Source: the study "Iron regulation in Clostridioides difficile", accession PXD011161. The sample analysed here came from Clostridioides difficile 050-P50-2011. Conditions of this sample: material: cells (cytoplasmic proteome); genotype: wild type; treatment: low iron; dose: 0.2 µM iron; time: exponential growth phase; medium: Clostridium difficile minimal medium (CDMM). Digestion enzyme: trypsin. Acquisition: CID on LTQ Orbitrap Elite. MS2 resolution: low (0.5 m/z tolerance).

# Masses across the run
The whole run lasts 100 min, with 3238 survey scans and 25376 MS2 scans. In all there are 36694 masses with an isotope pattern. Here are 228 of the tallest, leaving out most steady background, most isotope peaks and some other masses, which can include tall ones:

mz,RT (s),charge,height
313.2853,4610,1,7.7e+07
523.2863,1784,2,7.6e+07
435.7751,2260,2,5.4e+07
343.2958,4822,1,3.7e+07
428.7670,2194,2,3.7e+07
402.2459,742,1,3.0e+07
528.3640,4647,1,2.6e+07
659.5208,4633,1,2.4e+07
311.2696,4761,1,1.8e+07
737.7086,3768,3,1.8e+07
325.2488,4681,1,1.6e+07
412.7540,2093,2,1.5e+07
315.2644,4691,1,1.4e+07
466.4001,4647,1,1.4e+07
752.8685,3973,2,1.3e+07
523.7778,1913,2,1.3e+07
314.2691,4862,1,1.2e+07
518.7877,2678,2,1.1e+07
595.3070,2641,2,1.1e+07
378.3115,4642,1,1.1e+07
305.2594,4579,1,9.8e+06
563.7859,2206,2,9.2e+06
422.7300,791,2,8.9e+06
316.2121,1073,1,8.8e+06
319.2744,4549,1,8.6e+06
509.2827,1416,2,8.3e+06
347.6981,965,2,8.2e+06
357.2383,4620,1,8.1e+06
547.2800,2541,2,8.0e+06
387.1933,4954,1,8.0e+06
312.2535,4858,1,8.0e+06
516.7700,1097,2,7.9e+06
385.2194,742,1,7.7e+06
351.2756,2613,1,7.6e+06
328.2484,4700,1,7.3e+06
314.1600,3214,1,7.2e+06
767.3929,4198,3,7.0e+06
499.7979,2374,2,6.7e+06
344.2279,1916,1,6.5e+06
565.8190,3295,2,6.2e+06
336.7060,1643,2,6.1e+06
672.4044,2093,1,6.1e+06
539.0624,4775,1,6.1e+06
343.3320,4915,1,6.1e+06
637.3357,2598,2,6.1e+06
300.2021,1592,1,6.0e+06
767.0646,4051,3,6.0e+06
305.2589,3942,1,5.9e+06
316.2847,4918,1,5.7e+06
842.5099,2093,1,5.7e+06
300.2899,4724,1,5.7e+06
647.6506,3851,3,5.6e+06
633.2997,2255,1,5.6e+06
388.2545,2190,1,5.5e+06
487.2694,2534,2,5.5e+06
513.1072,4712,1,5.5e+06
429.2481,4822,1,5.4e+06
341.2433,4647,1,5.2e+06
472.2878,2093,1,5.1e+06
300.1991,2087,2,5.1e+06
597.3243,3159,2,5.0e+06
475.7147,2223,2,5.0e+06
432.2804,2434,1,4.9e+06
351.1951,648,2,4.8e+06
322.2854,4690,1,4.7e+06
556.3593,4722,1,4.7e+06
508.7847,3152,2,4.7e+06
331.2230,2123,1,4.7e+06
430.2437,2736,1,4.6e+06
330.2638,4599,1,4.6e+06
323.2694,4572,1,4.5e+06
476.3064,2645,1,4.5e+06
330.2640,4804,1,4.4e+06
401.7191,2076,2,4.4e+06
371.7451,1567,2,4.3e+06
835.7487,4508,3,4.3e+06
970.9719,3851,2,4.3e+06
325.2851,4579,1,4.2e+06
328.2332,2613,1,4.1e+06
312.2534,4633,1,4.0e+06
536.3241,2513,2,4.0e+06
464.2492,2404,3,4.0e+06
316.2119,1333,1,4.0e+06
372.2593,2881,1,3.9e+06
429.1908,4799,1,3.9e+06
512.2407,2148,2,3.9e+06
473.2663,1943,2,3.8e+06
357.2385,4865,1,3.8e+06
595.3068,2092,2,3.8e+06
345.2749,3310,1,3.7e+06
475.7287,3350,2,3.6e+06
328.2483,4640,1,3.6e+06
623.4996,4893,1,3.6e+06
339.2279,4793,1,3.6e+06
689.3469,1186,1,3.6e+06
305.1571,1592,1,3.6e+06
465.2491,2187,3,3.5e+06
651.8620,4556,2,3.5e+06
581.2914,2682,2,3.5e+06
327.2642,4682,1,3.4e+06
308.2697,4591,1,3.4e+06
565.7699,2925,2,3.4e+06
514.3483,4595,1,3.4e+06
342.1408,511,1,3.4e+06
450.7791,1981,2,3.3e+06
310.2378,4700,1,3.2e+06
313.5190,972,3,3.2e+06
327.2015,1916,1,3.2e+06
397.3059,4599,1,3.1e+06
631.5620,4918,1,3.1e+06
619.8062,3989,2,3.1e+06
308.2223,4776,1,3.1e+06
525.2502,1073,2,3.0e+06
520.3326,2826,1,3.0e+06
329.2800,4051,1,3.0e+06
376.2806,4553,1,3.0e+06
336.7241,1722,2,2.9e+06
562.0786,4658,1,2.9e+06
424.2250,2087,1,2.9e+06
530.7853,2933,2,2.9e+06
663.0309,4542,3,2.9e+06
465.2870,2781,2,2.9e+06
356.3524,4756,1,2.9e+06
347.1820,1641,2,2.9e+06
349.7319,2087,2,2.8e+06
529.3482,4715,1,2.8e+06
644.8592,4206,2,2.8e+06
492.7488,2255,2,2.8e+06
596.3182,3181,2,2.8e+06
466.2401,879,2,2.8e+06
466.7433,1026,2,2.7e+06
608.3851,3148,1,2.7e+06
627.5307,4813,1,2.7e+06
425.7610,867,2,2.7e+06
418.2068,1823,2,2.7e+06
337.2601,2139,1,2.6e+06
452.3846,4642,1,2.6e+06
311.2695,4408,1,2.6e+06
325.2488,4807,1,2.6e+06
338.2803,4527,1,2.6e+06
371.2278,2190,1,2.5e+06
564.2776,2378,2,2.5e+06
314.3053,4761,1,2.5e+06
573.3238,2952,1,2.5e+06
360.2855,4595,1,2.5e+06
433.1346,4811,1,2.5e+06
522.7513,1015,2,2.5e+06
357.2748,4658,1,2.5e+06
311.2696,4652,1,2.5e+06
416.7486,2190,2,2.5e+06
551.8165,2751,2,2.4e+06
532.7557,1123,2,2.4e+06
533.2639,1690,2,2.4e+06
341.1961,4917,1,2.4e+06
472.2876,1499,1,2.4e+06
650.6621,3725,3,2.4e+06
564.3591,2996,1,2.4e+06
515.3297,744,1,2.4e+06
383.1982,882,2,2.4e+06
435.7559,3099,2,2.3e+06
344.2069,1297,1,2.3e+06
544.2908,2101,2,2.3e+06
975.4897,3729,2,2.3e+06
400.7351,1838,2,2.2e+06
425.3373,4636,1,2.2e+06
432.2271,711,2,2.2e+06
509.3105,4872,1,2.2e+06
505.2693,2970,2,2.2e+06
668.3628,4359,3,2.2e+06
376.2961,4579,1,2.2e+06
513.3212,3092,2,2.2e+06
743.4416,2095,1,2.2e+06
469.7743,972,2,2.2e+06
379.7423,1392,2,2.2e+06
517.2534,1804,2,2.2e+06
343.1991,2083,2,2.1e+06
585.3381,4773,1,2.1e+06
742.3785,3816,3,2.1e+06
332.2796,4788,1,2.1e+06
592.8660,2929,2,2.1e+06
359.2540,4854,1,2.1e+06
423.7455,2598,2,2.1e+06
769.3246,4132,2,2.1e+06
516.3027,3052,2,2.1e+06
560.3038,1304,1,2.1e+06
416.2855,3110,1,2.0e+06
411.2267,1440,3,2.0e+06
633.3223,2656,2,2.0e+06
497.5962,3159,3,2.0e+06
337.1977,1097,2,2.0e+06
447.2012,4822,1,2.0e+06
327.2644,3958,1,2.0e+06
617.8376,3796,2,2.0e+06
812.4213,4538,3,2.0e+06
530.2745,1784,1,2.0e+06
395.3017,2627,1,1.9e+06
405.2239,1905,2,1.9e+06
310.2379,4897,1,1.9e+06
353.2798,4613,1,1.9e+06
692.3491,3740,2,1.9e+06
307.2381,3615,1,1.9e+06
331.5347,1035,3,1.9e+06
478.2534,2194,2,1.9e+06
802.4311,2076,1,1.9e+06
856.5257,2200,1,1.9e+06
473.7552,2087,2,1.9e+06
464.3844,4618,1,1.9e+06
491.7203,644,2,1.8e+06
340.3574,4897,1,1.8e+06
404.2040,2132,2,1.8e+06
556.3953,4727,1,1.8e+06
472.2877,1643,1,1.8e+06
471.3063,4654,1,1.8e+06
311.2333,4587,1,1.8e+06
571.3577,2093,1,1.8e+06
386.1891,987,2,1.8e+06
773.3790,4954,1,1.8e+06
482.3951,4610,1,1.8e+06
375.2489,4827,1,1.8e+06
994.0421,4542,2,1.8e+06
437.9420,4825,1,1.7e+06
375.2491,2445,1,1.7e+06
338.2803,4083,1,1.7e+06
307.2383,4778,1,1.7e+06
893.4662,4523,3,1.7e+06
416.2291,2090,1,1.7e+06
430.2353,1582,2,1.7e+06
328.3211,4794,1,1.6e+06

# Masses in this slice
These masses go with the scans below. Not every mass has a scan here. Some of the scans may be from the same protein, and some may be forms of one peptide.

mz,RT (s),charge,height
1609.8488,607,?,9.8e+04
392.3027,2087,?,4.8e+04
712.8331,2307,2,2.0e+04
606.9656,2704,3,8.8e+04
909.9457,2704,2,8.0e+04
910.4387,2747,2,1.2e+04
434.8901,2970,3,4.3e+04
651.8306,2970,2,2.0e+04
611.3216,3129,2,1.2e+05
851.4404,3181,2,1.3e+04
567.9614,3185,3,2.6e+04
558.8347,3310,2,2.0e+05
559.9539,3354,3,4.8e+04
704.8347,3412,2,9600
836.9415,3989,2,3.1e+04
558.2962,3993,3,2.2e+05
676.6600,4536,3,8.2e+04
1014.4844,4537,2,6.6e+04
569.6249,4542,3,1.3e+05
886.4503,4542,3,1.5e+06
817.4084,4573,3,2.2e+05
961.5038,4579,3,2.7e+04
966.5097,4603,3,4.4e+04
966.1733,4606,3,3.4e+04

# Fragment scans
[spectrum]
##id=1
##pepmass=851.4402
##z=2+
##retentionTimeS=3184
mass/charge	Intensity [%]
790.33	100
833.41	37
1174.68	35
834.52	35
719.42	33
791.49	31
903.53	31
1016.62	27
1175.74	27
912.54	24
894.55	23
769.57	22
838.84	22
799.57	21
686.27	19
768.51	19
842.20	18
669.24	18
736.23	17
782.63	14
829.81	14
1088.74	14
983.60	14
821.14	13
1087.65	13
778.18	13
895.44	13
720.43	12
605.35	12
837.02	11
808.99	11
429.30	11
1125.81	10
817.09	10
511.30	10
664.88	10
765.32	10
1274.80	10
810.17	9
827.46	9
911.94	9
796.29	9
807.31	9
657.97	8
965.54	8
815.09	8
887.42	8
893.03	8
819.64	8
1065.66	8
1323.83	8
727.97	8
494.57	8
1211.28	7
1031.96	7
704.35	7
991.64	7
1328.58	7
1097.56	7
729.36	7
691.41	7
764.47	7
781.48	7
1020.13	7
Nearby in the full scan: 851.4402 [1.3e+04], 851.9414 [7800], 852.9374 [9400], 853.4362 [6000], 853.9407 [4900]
Assignments: 605.35 y5+; 719.42 y6+ +N; 790.33 y7+ +A; 903.53 y8+ +I; 1016.62 y9+ +L; 1087.65 y10+ +A; 1174.68 y11+ +S; 429.30 b4+; 799.57 b8+; 912.54 b9+ +I; 983.60 b10+ +A; 1097.56 b11+ +N; 511.30 b5-NH3+; 781.48 b8-H2O+; 894.55 b9-H2O+; 965.54 b10-H2O+; 720.43 y6+ iso1; 791.49 y7+ iso1; 895.44 b9-H2O+ iso1; 1175.74 y11+ iso1
Best candidate: VNTNVSALIANNQMGR
Estimated confidence: near certain, 99%

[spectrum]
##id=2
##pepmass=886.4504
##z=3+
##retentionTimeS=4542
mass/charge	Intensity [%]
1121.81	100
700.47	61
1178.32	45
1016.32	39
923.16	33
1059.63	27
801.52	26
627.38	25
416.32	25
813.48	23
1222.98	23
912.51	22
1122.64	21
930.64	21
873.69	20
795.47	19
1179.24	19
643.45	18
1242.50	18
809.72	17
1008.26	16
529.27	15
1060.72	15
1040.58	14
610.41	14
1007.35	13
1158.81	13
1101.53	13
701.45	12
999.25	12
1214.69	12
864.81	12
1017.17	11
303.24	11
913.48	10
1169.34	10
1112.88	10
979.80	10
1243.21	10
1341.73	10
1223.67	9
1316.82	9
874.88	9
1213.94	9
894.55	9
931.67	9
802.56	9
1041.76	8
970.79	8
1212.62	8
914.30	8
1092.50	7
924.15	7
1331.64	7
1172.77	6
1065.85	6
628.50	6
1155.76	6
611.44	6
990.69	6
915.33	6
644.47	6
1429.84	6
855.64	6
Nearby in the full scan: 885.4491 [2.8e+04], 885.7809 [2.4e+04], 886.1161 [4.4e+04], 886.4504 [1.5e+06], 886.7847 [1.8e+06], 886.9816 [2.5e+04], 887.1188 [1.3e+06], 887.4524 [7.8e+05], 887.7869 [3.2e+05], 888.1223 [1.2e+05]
Assignments: 303.24 y2+ +QR; 416.32 y3+ +L; 529.27 y4+ +I; 643.45 y5+ +N; 700.47 y6+ +G; 801.52 y7+ +T; 930.64 y8+ +E; 1059.63 y9+ +E; 1172.77 y10+ +L; 1316.82 y12+ +GS; 809.72 y15++ +TAE; 873.69 y16++ +Q; 923.16 y17++ +V; 1016.32 y19++ +SV; 1101.53 y21++ +GI; 1158.81 y22++ +D; 1222.98 y23++ +Q; 627.38 b6+; 813.48 b8+ +SV; 912.51 b9+ +V; 1040.58 b10+ +Q; 1212.62 b12+ +TA; 1341.73 b13+ +E; 979.80 b19++; 1008.26 b20++ +G; 1121.81 b22++ +NI; 1178.32 b23++ +L; 1242.50 b24++ +Q; 1155.76 y10-NH3+; 610.41 b6-NH3+; 795.47 b8-H2O+; 894.55 b9-H2O+; 855.64 b17-H2O++; 999.25 b20-H2O++; 1169.34 b23-H2O++; 611.44 b6-NH3+ iso1; 628.50 b6+ iso1; 644.47 y5+ iso1; 701.45 y6+ iso1; 802.56 y7+ iso1; 913.48 b9+ iso1; 931.67 y8+ iso1; 1041.76 b10+ iso1; 1060.72 y9+ iso1
Best candidate: NVQDGISVVQTAEGSLEETGNILQR
Estimated confidence: near certain, 99%

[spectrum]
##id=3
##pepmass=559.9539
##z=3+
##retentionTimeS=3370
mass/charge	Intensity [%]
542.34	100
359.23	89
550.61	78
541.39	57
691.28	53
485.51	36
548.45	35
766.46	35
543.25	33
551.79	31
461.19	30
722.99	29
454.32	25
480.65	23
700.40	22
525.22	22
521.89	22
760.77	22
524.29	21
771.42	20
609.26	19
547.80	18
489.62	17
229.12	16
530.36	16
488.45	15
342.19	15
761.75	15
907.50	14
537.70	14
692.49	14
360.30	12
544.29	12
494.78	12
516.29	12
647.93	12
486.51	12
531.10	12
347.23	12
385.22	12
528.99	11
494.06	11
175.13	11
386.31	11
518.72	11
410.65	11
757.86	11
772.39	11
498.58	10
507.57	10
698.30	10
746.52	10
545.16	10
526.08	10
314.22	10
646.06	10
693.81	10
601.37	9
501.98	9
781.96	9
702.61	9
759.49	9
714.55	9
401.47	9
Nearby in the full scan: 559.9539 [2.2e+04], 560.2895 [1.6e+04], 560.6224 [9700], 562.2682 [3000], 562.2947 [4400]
Assignments: 347.23 y3+ +LSK; 461.19 y4+ +N; 691.28 y6+ +MV; 410.65 y7++ +E; 907.50 y8+ +S; 454.32 y8++; 385.22 b3+ +IRD; 601.37 b5+ +TD; 700.40 b6+ +V; 771.42 b7+ +A; 609.26 b11++; 722.99 b13++ +NL; 766.46 b14++ +S; 772.39 b7+ iso1
Best candidate: IRDTDVASEMVNLSK
Estimated confidence: near certain, 99%

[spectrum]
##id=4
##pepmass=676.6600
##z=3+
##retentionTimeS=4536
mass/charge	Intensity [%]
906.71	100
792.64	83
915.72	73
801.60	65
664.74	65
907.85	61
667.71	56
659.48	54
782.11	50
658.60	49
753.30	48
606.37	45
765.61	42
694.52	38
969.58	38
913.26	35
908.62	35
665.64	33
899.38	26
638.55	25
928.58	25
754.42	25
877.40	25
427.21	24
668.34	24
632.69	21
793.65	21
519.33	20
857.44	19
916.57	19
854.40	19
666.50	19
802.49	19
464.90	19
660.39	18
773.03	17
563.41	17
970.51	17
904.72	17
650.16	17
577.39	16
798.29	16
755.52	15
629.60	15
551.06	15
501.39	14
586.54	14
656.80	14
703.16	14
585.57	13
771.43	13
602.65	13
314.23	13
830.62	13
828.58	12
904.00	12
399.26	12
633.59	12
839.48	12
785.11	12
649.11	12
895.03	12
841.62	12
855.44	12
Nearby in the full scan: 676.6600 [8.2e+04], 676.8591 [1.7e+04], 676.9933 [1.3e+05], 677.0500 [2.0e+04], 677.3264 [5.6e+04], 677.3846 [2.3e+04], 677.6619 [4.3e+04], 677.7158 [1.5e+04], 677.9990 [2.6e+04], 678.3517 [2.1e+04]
Assignments: 519.33 y4+; 606.37 y5+ +S; 854.40 y7+ +TF; 969.58 y8+ +D; 551.06 y9++ +M; 586.54 y10++ +A; 667.71 y11++ +Y; 801.60 y14++ +PGI; 915.72 y16++ +DL; 314.23 b3+ +VVD; 427.21 b4+ +L; 694.52 b7+ +PGI; 857.44 b8+ +Y; 928.58 b9+ +A; 464.90 b9++; 638.55 b12++ +MDT; 563.41 b6-H2O+; 839.48 b8-H2O+; 753.30 y6+ or y13++; 855.44 y7+ iso1; 970.51 y8+ iso1
Best candidate: VVDLPGIYAMDTFSNEEK
Estimated confidence: near certain, 99%

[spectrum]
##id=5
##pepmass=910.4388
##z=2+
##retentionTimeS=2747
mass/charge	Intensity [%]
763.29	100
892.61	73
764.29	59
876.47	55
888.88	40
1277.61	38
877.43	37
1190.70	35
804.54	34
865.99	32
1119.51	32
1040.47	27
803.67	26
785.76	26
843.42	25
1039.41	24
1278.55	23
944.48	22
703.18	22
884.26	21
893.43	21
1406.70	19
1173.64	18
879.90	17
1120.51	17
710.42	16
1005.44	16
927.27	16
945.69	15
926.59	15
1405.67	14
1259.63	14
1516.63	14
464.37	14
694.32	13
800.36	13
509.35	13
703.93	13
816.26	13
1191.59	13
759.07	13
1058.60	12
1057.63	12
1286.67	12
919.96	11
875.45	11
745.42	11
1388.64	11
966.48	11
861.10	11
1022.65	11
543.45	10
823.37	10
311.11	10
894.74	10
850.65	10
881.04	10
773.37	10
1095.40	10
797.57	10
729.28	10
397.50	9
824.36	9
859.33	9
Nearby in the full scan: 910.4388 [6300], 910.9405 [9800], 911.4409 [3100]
Assignments: 763.29 y6+; 876.47 y7+ +I; 1005.44 y8+ +E; 1119.51 y9+ +N; 1190.70 y10+ +A; 1277.61 y11+ +S; 1405.67 y12+ +Q; 803.67 y14++ +SL; 543.45 b5+; 944.48 b9+; 1057.63 b10+ +I; 1286.67 b12+ +NN[Deamidated]; 1516.63 b14+ +TE; 1388.64 y12-NH3+; 1040.47 b10-NH3+; 764.29 y6+ iso1; 877.43 y7+ iso1; 1120.51 y9+ iso1; 1191.59 y10+ iso1; 1278.55 y11+ iso1
Best candidate: TLSLQSANEINN[Deamidated]TEER
Estimated confidence: toss-up, 60%
Runners-up: TLSLQSANEIN[Deamidated]NTEER - long shot, 35%

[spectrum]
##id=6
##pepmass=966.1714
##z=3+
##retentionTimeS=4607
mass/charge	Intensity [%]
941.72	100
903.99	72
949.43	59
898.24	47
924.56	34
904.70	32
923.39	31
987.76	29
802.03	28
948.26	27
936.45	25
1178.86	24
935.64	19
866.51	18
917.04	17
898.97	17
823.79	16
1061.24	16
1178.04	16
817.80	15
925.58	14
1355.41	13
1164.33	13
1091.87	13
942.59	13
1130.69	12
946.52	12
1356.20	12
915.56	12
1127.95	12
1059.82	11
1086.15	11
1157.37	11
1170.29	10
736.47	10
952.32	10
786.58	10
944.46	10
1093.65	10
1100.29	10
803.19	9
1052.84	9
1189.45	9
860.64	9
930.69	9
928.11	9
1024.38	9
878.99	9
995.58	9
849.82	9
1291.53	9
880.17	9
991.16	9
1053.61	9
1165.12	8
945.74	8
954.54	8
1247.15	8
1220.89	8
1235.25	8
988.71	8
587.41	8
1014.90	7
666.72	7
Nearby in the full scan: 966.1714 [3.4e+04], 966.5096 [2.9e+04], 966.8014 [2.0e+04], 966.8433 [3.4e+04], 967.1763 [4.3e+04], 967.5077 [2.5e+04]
Assignments: 924.56 y9+; 587.41 b5+; 786.58 b7+ +QA; 802.03 b15++; 923.39 b17++ +NQ; 1127.95 b21++; 925.58 y9+ iso1
Best candidate: M[Oxidation]NILVQASQSMLAQANQQPQGVLQLLG
Estimated confidence: toss-up, 55%
Runners-up: MNILVQASQSM[Oxidation]LAQANQQPQGVLQLLG - long shot, 5%

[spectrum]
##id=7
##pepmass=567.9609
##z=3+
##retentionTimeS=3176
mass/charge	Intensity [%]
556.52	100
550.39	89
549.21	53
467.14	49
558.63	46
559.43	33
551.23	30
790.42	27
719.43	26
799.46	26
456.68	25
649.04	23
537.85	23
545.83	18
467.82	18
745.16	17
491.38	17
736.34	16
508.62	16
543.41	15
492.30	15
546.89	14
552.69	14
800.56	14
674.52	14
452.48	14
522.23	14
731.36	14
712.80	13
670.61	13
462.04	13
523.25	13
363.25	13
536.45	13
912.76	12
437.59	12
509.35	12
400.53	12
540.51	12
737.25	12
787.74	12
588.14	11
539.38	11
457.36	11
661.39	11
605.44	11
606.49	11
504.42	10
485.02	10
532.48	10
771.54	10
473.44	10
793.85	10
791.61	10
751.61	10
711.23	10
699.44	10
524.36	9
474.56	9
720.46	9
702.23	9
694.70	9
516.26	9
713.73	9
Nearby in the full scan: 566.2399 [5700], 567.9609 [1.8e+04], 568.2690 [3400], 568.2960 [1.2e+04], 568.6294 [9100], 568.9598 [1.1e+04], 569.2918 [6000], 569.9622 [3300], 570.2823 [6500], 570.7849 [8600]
The same neutral mass as scan 1, in a different charge state and at about the same time. The peaks in common include that scan's b8+, y5+, y6+ and y7+.
Assignments: 363.25 y3+ +MGR; 491.38 y4+ +Q; 605.44 y5+ +N; 719.43 y6+ +N; 790.42 y7+ +A; 452.48 y8++ +I; 694.70 y13++; 745.16 y14++ +T; 799.46 b8+; 400.53 b8++; 549.21 b11++ +IAN; 670.61 b13++ +NQ; 720.46 y6+ iso1; 791.61 y7+ iso1; 800.56 b8+ iso1
Best candidate: VNTNVSALIANNQMGR
Estimated confidence: near certain, 99%

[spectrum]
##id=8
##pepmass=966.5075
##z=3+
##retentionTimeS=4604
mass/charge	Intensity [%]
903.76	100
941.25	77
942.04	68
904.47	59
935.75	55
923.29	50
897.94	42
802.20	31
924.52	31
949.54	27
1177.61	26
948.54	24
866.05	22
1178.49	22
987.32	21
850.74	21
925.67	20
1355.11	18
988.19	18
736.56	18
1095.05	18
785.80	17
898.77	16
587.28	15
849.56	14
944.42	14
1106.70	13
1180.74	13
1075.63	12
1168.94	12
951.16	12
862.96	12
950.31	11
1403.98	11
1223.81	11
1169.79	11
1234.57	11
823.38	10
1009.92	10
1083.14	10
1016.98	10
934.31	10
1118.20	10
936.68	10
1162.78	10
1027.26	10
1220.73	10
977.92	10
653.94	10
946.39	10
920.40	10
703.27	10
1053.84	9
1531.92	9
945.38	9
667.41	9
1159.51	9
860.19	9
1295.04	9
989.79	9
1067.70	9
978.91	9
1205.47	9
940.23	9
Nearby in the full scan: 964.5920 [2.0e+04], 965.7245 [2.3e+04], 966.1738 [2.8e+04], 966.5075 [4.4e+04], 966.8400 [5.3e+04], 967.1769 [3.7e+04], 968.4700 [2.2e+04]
Assignments: 1180.74 y11+; 587.28 b5+; 1531.92 b14+; 802.20 b15++ +A; 923.29 b17++ +NQ; 987.32 b18++ +Q; 1177.61 b22++
Best candidate: M[Oxidation]NILVQASQSMLAQANQQPQGVLQLLG as its M+1 isotope
Estimated confidence: toss-up, 40%
Runners-up: MNILVQASQSM[Oxidation]LAQANQQPQGVLQLLG as its M+1 isotope - long shot, 5%

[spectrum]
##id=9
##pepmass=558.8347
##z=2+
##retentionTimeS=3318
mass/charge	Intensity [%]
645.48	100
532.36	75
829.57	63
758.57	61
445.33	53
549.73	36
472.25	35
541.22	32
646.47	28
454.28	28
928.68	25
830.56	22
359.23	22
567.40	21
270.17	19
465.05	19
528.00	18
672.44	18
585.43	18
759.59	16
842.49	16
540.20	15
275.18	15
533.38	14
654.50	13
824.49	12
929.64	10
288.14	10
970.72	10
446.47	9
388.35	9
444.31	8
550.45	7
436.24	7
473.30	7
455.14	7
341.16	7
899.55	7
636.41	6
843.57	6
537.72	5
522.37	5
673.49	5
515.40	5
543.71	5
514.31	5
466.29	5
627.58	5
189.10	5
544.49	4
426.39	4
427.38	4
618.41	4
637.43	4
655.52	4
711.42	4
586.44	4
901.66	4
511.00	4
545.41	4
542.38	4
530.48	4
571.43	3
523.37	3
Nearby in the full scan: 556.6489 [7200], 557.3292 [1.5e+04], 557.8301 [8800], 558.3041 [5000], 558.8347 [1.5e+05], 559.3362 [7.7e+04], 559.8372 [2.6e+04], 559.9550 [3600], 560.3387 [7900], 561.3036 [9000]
Assignments: 275.18 y3+ +GAK; 388.35 y4+ +L; 445.33 y5+ +G; 532.36 y6+ +S; 645.48 y7+ +L; 758.57 y8+ +I; 829.57 y9+ +A; 928.68 y10+ +V; 465.05 y10++; 189.10 b2+ +TS; 288.14 b3+ +V; 359.23 b4+ +A; 472.25 b5+ +I; 585.43 b6+ +L; 672.44 b7+ +S; 842.49 b9+ +GL; 899.55 b10+ +G; 970.72 b11+ +A; 427.38 y5-H2O+; 514.31 y6-H2O+; 515.40 y6-NH3+; 270.17 b3-H2O+; 341.16 b4-H2O+; 454.28 b5-H2O+; 567.40 b6-H2O+; 654.50 b7-H2O+; 711.42 b8-H2O+; 824.49 b9-H2O+; 444.31 a5+; 549.73 prec-H2O++; 446.47 y5+ iso1; 455.14 b5-H2O+ iso1; 473.30 b5+ iso1; 533.38 y6+ iso1; 586.44 b6+ iso1; 646.47 y7+ iso1; 655.52 b7-H2O+ iso1; 673.49 b7+ iso1; 759.59 y8+ iso1; 830.56 y9+ iso1; 843.57 b9+ iso1; 929.64 y10+ iso1
Best candidate: TSVAILSGLGAK
Estimated confidence: near certain, 99%

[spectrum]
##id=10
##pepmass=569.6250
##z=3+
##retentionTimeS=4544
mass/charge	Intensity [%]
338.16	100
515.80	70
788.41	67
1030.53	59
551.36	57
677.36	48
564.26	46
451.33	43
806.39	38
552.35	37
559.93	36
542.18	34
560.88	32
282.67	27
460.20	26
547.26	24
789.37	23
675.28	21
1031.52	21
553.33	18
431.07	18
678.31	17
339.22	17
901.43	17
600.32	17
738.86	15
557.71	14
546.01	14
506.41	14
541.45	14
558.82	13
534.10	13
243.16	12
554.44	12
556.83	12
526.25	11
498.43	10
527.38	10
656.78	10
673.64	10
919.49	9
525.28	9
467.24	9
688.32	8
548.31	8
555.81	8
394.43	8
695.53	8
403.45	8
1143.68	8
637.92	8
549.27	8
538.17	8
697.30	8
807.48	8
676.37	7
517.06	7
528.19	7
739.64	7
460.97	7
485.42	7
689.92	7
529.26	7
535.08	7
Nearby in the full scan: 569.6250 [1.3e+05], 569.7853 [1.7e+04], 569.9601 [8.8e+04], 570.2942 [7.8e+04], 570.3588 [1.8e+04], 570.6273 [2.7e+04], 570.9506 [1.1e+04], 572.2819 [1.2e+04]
Assignments: 338.16 y2+ +YR; 467.24 y3+ +E; 564.26 y4+ +P; 282.67 y4++; 677.36 y5+ +L; 806.39 y6+ +E; 919.49 y7+ +L; 460.20 y7++; 517.06 y8++ +I; 738.86 y12++; 431.07 b4+; 675.28 b6+ +PF; 788.41 b7+ +I; 901.43 b8+ +L; 451.33 b8++; 1030.53 b9+ +E; 515.80 b9++; 1143.68 b10+ +L; 547.26 y4-NH3+; 548.31 y4-NH3+ iso1; 678.31 y5+ iso1; 807.48 y6+ iso1; 1031.52 b9+ iso1
Best candidate: TEAEPFILELPEYR
Estimated confidence: near certain, 99%

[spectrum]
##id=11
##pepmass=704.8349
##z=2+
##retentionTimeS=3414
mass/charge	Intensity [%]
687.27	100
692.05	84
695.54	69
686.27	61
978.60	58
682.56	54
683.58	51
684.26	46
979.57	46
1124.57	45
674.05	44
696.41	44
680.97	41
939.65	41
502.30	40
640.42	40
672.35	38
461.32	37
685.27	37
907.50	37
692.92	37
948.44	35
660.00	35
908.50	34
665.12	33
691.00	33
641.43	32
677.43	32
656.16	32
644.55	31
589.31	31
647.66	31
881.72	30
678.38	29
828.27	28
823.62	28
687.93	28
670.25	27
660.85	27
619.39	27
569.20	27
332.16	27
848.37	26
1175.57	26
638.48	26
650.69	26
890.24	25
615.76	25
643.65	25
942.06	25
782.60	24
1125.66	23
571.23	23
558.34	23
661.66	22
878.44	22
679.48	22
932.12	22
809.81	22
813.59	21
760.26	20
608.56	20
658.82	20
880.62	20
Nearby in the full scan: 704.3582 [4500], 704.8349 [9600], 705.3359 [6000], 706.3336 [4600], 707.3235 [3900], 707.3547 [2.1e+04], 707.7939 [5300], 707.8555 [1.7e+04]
Relative to scan 3, this peptide measures about 269.18 Da lighter. Recurring here: that scan's y4+ and y8+. Shifted by that mass: that scan's b5+ to 332.16 (b3+ here), b7+ to 502.30 (b5+ here).
Assignments: 461.32 y4+; 907.50 y8+; 978.60 y9+ +A; 647.66 y12++ +TDV; 332.16 b3+ +DTD; 502.30 b5+ +VA; 589.31 b6+ +S; 948.44 b9+ +EMV; 1175.57 b11+ +NL; 638.48 y12-H2O++; 571.23 b6-H2O+; 979.57 y9+ iso1
Best candidate: DTDVASEMVNLSK
Estimated confidence: near certain, 99%

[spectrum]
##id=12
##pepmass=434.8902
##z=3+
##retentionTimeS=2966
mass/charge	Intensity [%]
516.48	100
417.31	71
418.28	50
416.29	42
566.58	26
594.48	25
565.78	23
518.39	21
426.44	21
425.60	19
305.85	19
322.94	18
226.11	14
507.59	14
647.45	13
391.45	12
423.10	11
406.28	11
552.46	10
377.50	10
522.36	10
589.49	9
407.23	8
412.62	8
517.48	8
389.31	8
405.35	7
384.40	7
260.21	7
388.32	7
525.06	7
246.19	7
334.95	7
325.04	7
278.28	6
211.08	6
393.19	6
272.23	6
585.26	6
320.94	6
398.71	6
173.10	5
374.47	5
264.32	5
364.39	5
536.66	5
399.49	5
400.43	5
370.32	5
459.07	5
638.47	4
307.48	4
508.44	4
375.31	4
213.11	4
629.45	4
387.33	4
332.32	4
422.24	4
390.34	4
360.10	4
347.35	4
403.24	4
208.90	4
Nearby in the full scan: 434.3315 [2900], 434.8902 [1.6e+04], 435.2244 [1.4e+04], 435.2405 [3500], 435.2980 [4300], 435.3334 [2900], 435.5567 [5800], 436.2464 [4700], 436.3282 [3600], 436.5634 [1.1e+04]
Assignments: 260.21 y2+ +IK; 389.31 y3+ +E; 518.39 y4+ +E; 647.45 y5+ +E; 516.48 y8++ +DRI; 565.78 y9++ +V; 594.48 y10++ +G; 173.10 b2+ +N[Deamidated]G; 522.36 b9++
Best candidate: N[Deamidated]GVDRIEEEIK
Estimated confidence: near certain, 98%

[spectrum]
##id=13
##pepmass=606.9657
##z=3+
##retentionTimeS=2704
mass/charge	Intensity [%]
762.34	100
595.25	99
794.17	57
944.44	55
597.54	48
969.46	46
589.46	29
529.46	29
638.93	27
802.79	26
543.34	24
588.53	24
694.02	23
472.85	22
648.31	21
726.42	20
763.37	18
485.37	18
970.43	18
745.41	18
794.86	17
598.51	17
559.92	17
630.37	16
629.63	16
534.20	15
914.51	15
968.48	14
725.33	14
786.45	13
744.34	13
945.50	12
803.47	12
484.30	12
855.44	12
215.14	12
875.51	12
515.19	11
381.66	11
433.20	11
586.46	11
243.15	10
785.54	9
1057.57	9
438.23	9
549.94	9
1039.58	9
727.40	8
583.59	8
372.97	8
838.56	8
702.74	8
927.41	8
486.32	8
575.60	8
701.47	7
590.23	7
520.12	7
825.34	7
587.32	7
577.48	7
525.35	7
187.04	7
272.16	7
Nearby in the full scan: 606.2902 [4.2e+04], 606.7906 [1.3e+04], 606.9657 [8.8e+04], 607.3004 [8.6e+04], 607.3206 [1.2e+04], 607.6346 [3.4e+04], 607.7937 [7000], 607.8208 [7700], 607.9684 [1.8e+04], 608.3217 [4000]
Assignments: 433.20 y3+ +EER; 534.20 y4+ +T; 648.31 y5+ +N; 762.34 y6+ +N; 381.66 y6++; 875.51 y7+ +I; 438.23 y7++; 559.92 y9++ +NE; 595.25 y10++ +A; 638.93 y11++ +S; 702.74 y12++ +Q; 802.79 y14++ +SL; 215.14 b2+ +TL; 543.34 b5+ +SLQ; 272.16 b5++; 630.37 b6+ +S; 701.47 b7+ +A; 944.44 b9+ +NE; 472.85 b9++; 1057.57 b10+ +I; 529.46 b10++; 744.34 y6-H2O+; 525.35 b5-H2O+; 927.41 b9-NH3+; 1039.58 b10-H2O+; 577.48 b11-H2O++; 187.04 a2+; 586.46 b11++ or y10-H2O++; 694.02 b13++ or y12-H2O++; 763.37 y6+ iso1; 945.50 b9+ iso1
Best candidate: TLSLQSANEINNTEER
Estimated confidence: near certain, 99%

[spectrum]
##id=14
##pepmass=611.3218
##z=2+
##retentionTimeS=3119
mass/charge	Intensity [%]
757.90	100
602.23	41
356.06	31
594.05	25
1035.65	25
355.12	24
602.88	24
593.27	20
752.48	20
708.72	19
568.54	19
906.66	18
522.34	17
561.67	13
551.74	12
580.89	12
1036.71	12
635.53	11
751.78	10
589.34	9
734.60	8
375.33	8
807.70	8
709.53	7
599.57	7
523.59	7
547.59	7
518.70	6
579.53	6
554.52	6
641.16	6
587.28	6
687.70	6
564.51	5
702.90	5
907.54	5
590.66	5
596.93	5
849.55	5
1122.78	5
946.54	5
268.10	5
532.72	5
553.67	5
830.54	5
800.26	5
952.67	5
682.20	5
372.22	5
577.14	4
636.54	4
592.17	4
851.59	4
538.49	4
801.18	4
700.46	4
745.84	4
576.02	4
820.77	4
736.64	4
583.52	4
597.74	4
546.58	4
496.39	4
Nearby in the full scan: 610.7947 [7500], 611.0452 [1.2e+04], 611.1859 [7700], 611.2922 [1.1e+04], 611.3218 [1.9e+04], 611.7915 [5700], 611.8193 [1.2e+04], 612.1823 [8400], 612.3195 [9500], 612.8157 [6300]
Assignments: 375.33 y3+ +VEK; 522.34 y4+ +F; 635.53 y5+ +L; 734.60 y6+ +V; 849.55 y7+ +D; 906.66 y8+ +G; 1035.65 y9+ +E; 1122.78 y10+ +S; 700.46 b7+; 946.54 b9+ +FV; 602.23 prec-H2O++; 636.54 y5+ iso1; 907.54 y8+ iso1; 1036.71 y9+ iso1
Best candidate: VSEGDVLFVEK
Estimated confidence: near certain, 99%

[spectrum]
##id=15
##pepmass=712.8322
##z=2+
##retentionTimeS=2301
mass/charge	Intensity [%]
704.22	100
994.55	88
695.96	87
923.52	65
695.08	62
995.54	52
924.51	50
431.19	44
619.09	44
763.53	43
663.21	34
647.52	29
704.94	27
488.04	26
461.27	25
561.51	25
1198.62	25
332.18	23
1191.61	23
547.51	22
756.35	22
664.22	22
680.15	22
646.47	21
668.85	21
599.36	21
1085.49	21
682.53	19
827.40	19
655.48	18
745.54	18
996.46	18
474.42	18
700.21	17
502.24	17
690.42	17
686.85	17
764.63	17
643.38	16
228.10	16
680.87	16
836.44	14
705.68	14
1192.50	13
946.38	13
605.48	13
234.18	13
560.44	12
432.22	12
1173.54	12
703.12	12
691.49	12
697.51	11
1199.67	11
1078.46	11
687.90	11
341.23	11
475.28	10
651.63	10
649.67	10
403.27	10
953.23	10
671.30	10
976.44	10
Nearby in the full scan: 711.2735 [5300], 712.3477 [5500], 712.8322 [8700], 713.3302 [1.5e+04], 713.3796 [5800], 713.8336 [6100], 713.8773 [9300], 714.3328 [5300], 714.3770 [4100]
Against scan 11, this peptide measures about 15.99 Da heavier. The peaks in common include that scan's b3+, b5+ and y4+. Moved by the same mass, divided by the ion's charge: scan 11's b11+ to 1191.61, y8+ to 923.52, y9+ to 994.55, y12++ to 655.48.
Assignments: 234.18 y2+ +SK; 461.27 y4+ +NL; 560.44 y5+ +V; 836.44 y7+ +EM[Oxidation]; 923.52 y8+ +S; 994.55 y9+ +A; 547.51 y10++ +V; 655.48 y12++ +TD; 332.18 b3+ +DTD; 431.19 b4+ +V; 502.24 b5+ +A; 1078.46 b10+; 1191.61 b11+ +L; 946.38 b9-H2O+; 1173.54 b11-H2O+; 403.27 a4+; 704.22 prec-H2O++; 432.22 b4+ iso1; 995.54 y9+ iso1; 1192.50 b11+ iso1
Best candidate: DTDVASEM[Oxidation]VNLSK
Estimated confidence: near certain, 99%

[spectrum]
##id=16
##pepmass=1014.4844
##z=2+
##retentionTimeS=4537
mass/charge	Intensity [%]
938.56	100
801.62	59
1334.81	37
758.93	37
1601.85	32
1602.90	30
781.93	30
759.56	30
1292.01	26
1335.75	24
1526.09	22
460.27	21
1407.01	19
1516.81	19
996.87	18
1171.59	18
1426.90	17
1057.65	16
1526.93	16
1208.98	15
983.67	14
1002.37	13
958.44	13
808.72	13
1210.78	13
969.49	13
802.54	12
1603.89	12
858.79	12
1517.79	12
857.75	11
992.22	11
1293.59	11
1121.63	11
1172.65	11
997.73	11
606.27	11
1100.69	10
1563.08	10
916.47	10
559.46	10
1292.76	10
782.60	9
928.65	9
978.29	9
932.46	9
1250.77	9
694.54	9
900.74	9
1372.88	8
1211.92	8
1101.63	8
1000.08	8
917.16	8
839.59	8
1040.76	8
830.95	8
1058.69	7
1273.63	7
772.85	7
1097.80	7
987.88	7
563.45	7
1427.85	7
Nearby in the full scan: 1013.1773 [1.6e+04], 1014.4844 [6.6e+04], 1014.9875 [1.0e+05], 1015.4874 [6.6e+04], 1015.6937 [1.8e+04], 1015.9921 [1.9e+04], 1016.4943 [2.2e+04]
The same neutral mass as scan 4, in a different charge state and at about the same time. Shared peaks include that scan's b7+, b8+, b9+, y5+, y8+ and y14++.
Assignments: 606.27 y5+; 969.49 y8+ +DTF; 1100.69 y9+ +M; 1171.59 y10+ +A; 1334.81 y11+ +Y; 1601.85 y14+ +PGI; 801.62 y14++; 694.54 b7+; 857.75 b8+ +Y; 928.65 b9+ +A; 563.45 b6-H2O+; 839.59 b8-H2O+; 1101.63 y9+ iso1; 1172.65 y10+ iso1; 1335.75 y11+ iso1; 1602.90 y14+ iso1
Best candidate: VVDLPGIYAMDTFSNEEK
Estimated confidence: very likely, 90%

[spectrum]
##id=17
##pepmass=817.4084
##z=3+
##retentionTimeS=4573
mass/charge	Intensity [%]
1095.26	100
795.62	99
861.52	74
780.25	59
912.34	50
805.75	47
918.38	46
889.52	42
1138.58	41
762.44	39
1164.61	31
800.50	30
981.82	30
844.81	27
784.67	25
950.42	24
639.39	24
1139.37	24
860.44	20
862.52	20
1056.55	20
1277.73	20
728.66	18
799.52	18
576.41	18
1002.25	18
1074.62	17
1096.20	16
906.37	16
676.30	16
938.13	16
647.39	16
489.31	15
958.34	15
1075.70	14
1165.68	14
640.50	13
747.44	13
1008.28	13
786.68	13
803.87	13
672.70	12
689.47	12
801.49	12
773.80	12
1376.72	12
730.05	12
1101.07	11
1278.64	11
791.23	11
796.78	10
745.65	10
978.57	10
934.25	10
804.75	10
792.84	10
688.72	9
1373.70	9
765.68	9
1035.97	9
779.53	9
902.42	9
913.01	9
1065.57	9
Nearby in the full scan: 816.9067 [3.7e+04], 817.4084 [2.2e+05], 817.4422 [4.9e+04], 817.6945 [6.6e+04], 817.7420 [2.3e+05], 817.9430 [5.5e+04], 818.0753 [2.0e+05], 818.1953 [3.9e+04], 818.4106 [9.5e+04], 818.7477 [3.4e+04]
Assignments: 489.31 y4+; 576.41 y5+ +S; 647.39 y6+ +A; 762.44 y7+ +D; 861.52 y8+ +V; 1074.62 y10+ +NV; 800.50 y15++; 950.42 b8+; 1065.57 b9+ +D; 1164.61 b10+ +V; 1277.73 b11+ +I; 639.39 b11++; 1376.72 b12+ +V; 795.62 b14++ +NV; 902.42 b16++ +VD; 938.13 b17++ +A; 981.82 b18++ +S; 1095.26 b20++ +NL; 1138.58 b21++ +S; 862.52 y8+ iso1; 1075.70 y10+ iso1; 1165.68 b10+ iso1; 1278.64 b11+ iso1
Best candidate: SYLENEDVDVIVNVVDASNLSR
Estimated confidence: near certain, 99%

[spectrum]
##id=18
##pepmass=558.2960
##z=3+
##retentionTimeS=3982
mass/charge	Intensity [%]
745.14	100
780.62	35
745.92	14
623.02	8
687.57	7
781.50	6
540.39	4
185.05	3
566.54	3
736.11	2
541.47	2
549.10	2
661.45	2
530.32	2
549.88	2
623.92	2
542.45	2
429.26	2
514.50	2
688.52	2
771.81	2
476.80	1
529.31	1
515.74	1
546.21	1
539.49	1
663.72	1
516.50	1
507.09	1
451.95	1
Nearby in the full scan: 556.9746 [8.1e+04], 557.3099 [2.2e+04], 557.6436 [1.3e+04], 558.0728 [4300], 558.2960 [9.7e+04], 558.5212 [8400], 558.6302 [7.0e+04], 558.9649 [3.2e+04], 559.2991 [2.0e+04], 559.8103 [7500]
Assignments: 661.45 y5+; 566.54 y9++; 623.02 y10++ +L; 687.57 y11++ +E; 745.14 y12++ +D; 780.62 y13++ +A; 185.05 b2+ +IA; 736.11 y12-H2O++
Best candidate: IADELTQLKDEIER
Estimated confidence: near certain, 99%

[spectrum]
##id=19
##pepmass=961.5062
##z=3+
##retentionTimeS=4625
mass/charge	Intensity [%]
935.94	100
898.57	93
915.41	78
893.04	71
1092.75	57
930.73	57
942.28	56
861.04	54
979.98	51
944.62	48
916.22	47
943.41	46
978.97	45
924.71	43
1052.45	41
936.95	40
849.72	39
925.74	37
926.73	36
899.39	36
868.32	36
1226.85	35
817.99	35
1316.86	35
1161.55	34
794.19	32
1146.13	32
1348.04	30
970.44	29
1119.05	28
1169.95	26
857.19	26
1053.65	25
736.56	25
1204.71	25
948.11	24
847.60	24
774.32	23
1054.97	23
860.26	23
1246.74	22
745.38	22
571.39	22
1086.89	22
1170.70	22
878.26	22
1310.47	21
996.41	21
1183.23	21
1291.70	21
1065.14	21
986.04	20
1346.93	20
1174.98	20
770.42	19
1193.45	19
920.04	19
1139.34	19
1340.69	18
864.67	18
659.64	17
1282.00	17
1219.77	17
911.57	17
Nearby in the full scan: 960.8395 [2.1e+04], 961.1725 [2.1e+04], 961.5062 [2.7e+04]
Assignments: 571.39 b5+; 770.42 b7+ +QA; 1316.86 b12+; 794.19 b15++ +AQA; 915.41 b17++ +NQ; 978.97 b18++ +Q; 1169.95 b22++; 1226.85 b23++ +L
Best candidate: MNILVQASQSMLAQANQQPQ[Deamidated]GVLQLLG as its M+1 isotope
Estimated confidence: long shot, 15%
Runners-up: MNILVQASQSMLAQAN[Deamidated]QQPQGVLQLLG as its M+1 isotope - long shot, 10%; MNILVQASQSMLAQANQQPQGVLQLLG as its M+2 isotope - long shot, 10%; MNILVQASQ[Deamidated]SMLAQANQQPQGVLQLLG as its M+1 isotope - long shot, 10%

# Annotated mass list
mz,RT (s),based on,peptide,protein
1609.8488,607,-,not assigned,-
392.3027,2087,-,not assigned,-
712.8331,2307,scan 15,DTDVASEM[Oxidation]VNLSK,fliC
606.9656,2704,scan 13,TLSLQSANEINNTEER,fliC
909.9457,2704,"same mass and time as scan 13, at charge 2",TLSLQSANEINNTEER,fliC
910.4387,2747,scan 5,TLSLQSANEINN[Deamidated]TEER (site uncertain),fliC
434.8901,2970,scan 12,N[Deamidated]GVDRIEEEIK,feoB2
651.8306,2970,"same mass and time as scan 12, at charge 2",N[Deamidated]GVDRIEEEIK,feoB2
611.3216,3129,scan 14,VSEGDVLFVEK,rplU
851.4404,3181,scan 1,VNTNVSALIANNQMGR,fliC
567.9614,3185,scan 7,VNTNVSALIANNQMGR,fliC
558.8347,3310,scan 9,TSVAILSGLGAK,feoB2
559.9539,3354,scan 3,IRDTDVASEMVNLSK,fliC
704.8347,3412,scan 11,DTDVASEMVNLSK,fliC
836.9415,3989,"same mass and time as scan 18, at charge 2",IADELTQLKDEIER,fliC
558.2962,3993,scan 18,IADELTQLKDEIER,fliC
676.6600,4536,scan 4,VVDLPGIYAMDTFSNEEK,feoB2
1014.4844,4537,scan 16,VVDLPGIYAMDTFSNEEK,feoB2
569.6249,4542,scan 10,TEAEPFILELPEYR,feoB2
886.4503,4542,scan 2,NVQDGISVVQTAEGSLEETGNILQR,fliC
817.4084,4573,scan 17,SYLENEDVDVIVNVVDASNLSR,feoB2
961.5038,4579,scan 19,MNILVQASQSMLAQANQQPQ[Deamidated]GVLQLLG as its M+1 isotope (only a guess),"fliC, if the peptide is right"
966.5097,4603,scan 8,M[Oxidation]NILVQASQSMLAQANQQPQGVLQLLG as its M+1 isotope (only a guess),"fliC, if the peptide is right"
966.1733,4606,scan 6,M[Oxidation]NILVQASQSMLAQANQQPQGVLQLLG (uncertain),"fliC, if the peptide is right"

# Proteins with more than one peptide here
- Scans 1, 2, 3, 5, 7, 11, 13, 15 and 18: 6 peptides of Flagellin (fliC, Q18CX7). These scans cover residues 3-18, 65-89, 92-107, 110-123 and 249-263 of its 290 residues. Scans 6, 8 and 19 may belong here too.
- Scans 4, 9, 10, 12, 16 and 17: 5 peptides of Ferrous iron transport protein B (feoB2, Q180B7). These scans cover residues 49-66, 70-91, 145-155, 405-418 and 492-503 of its 648 residues.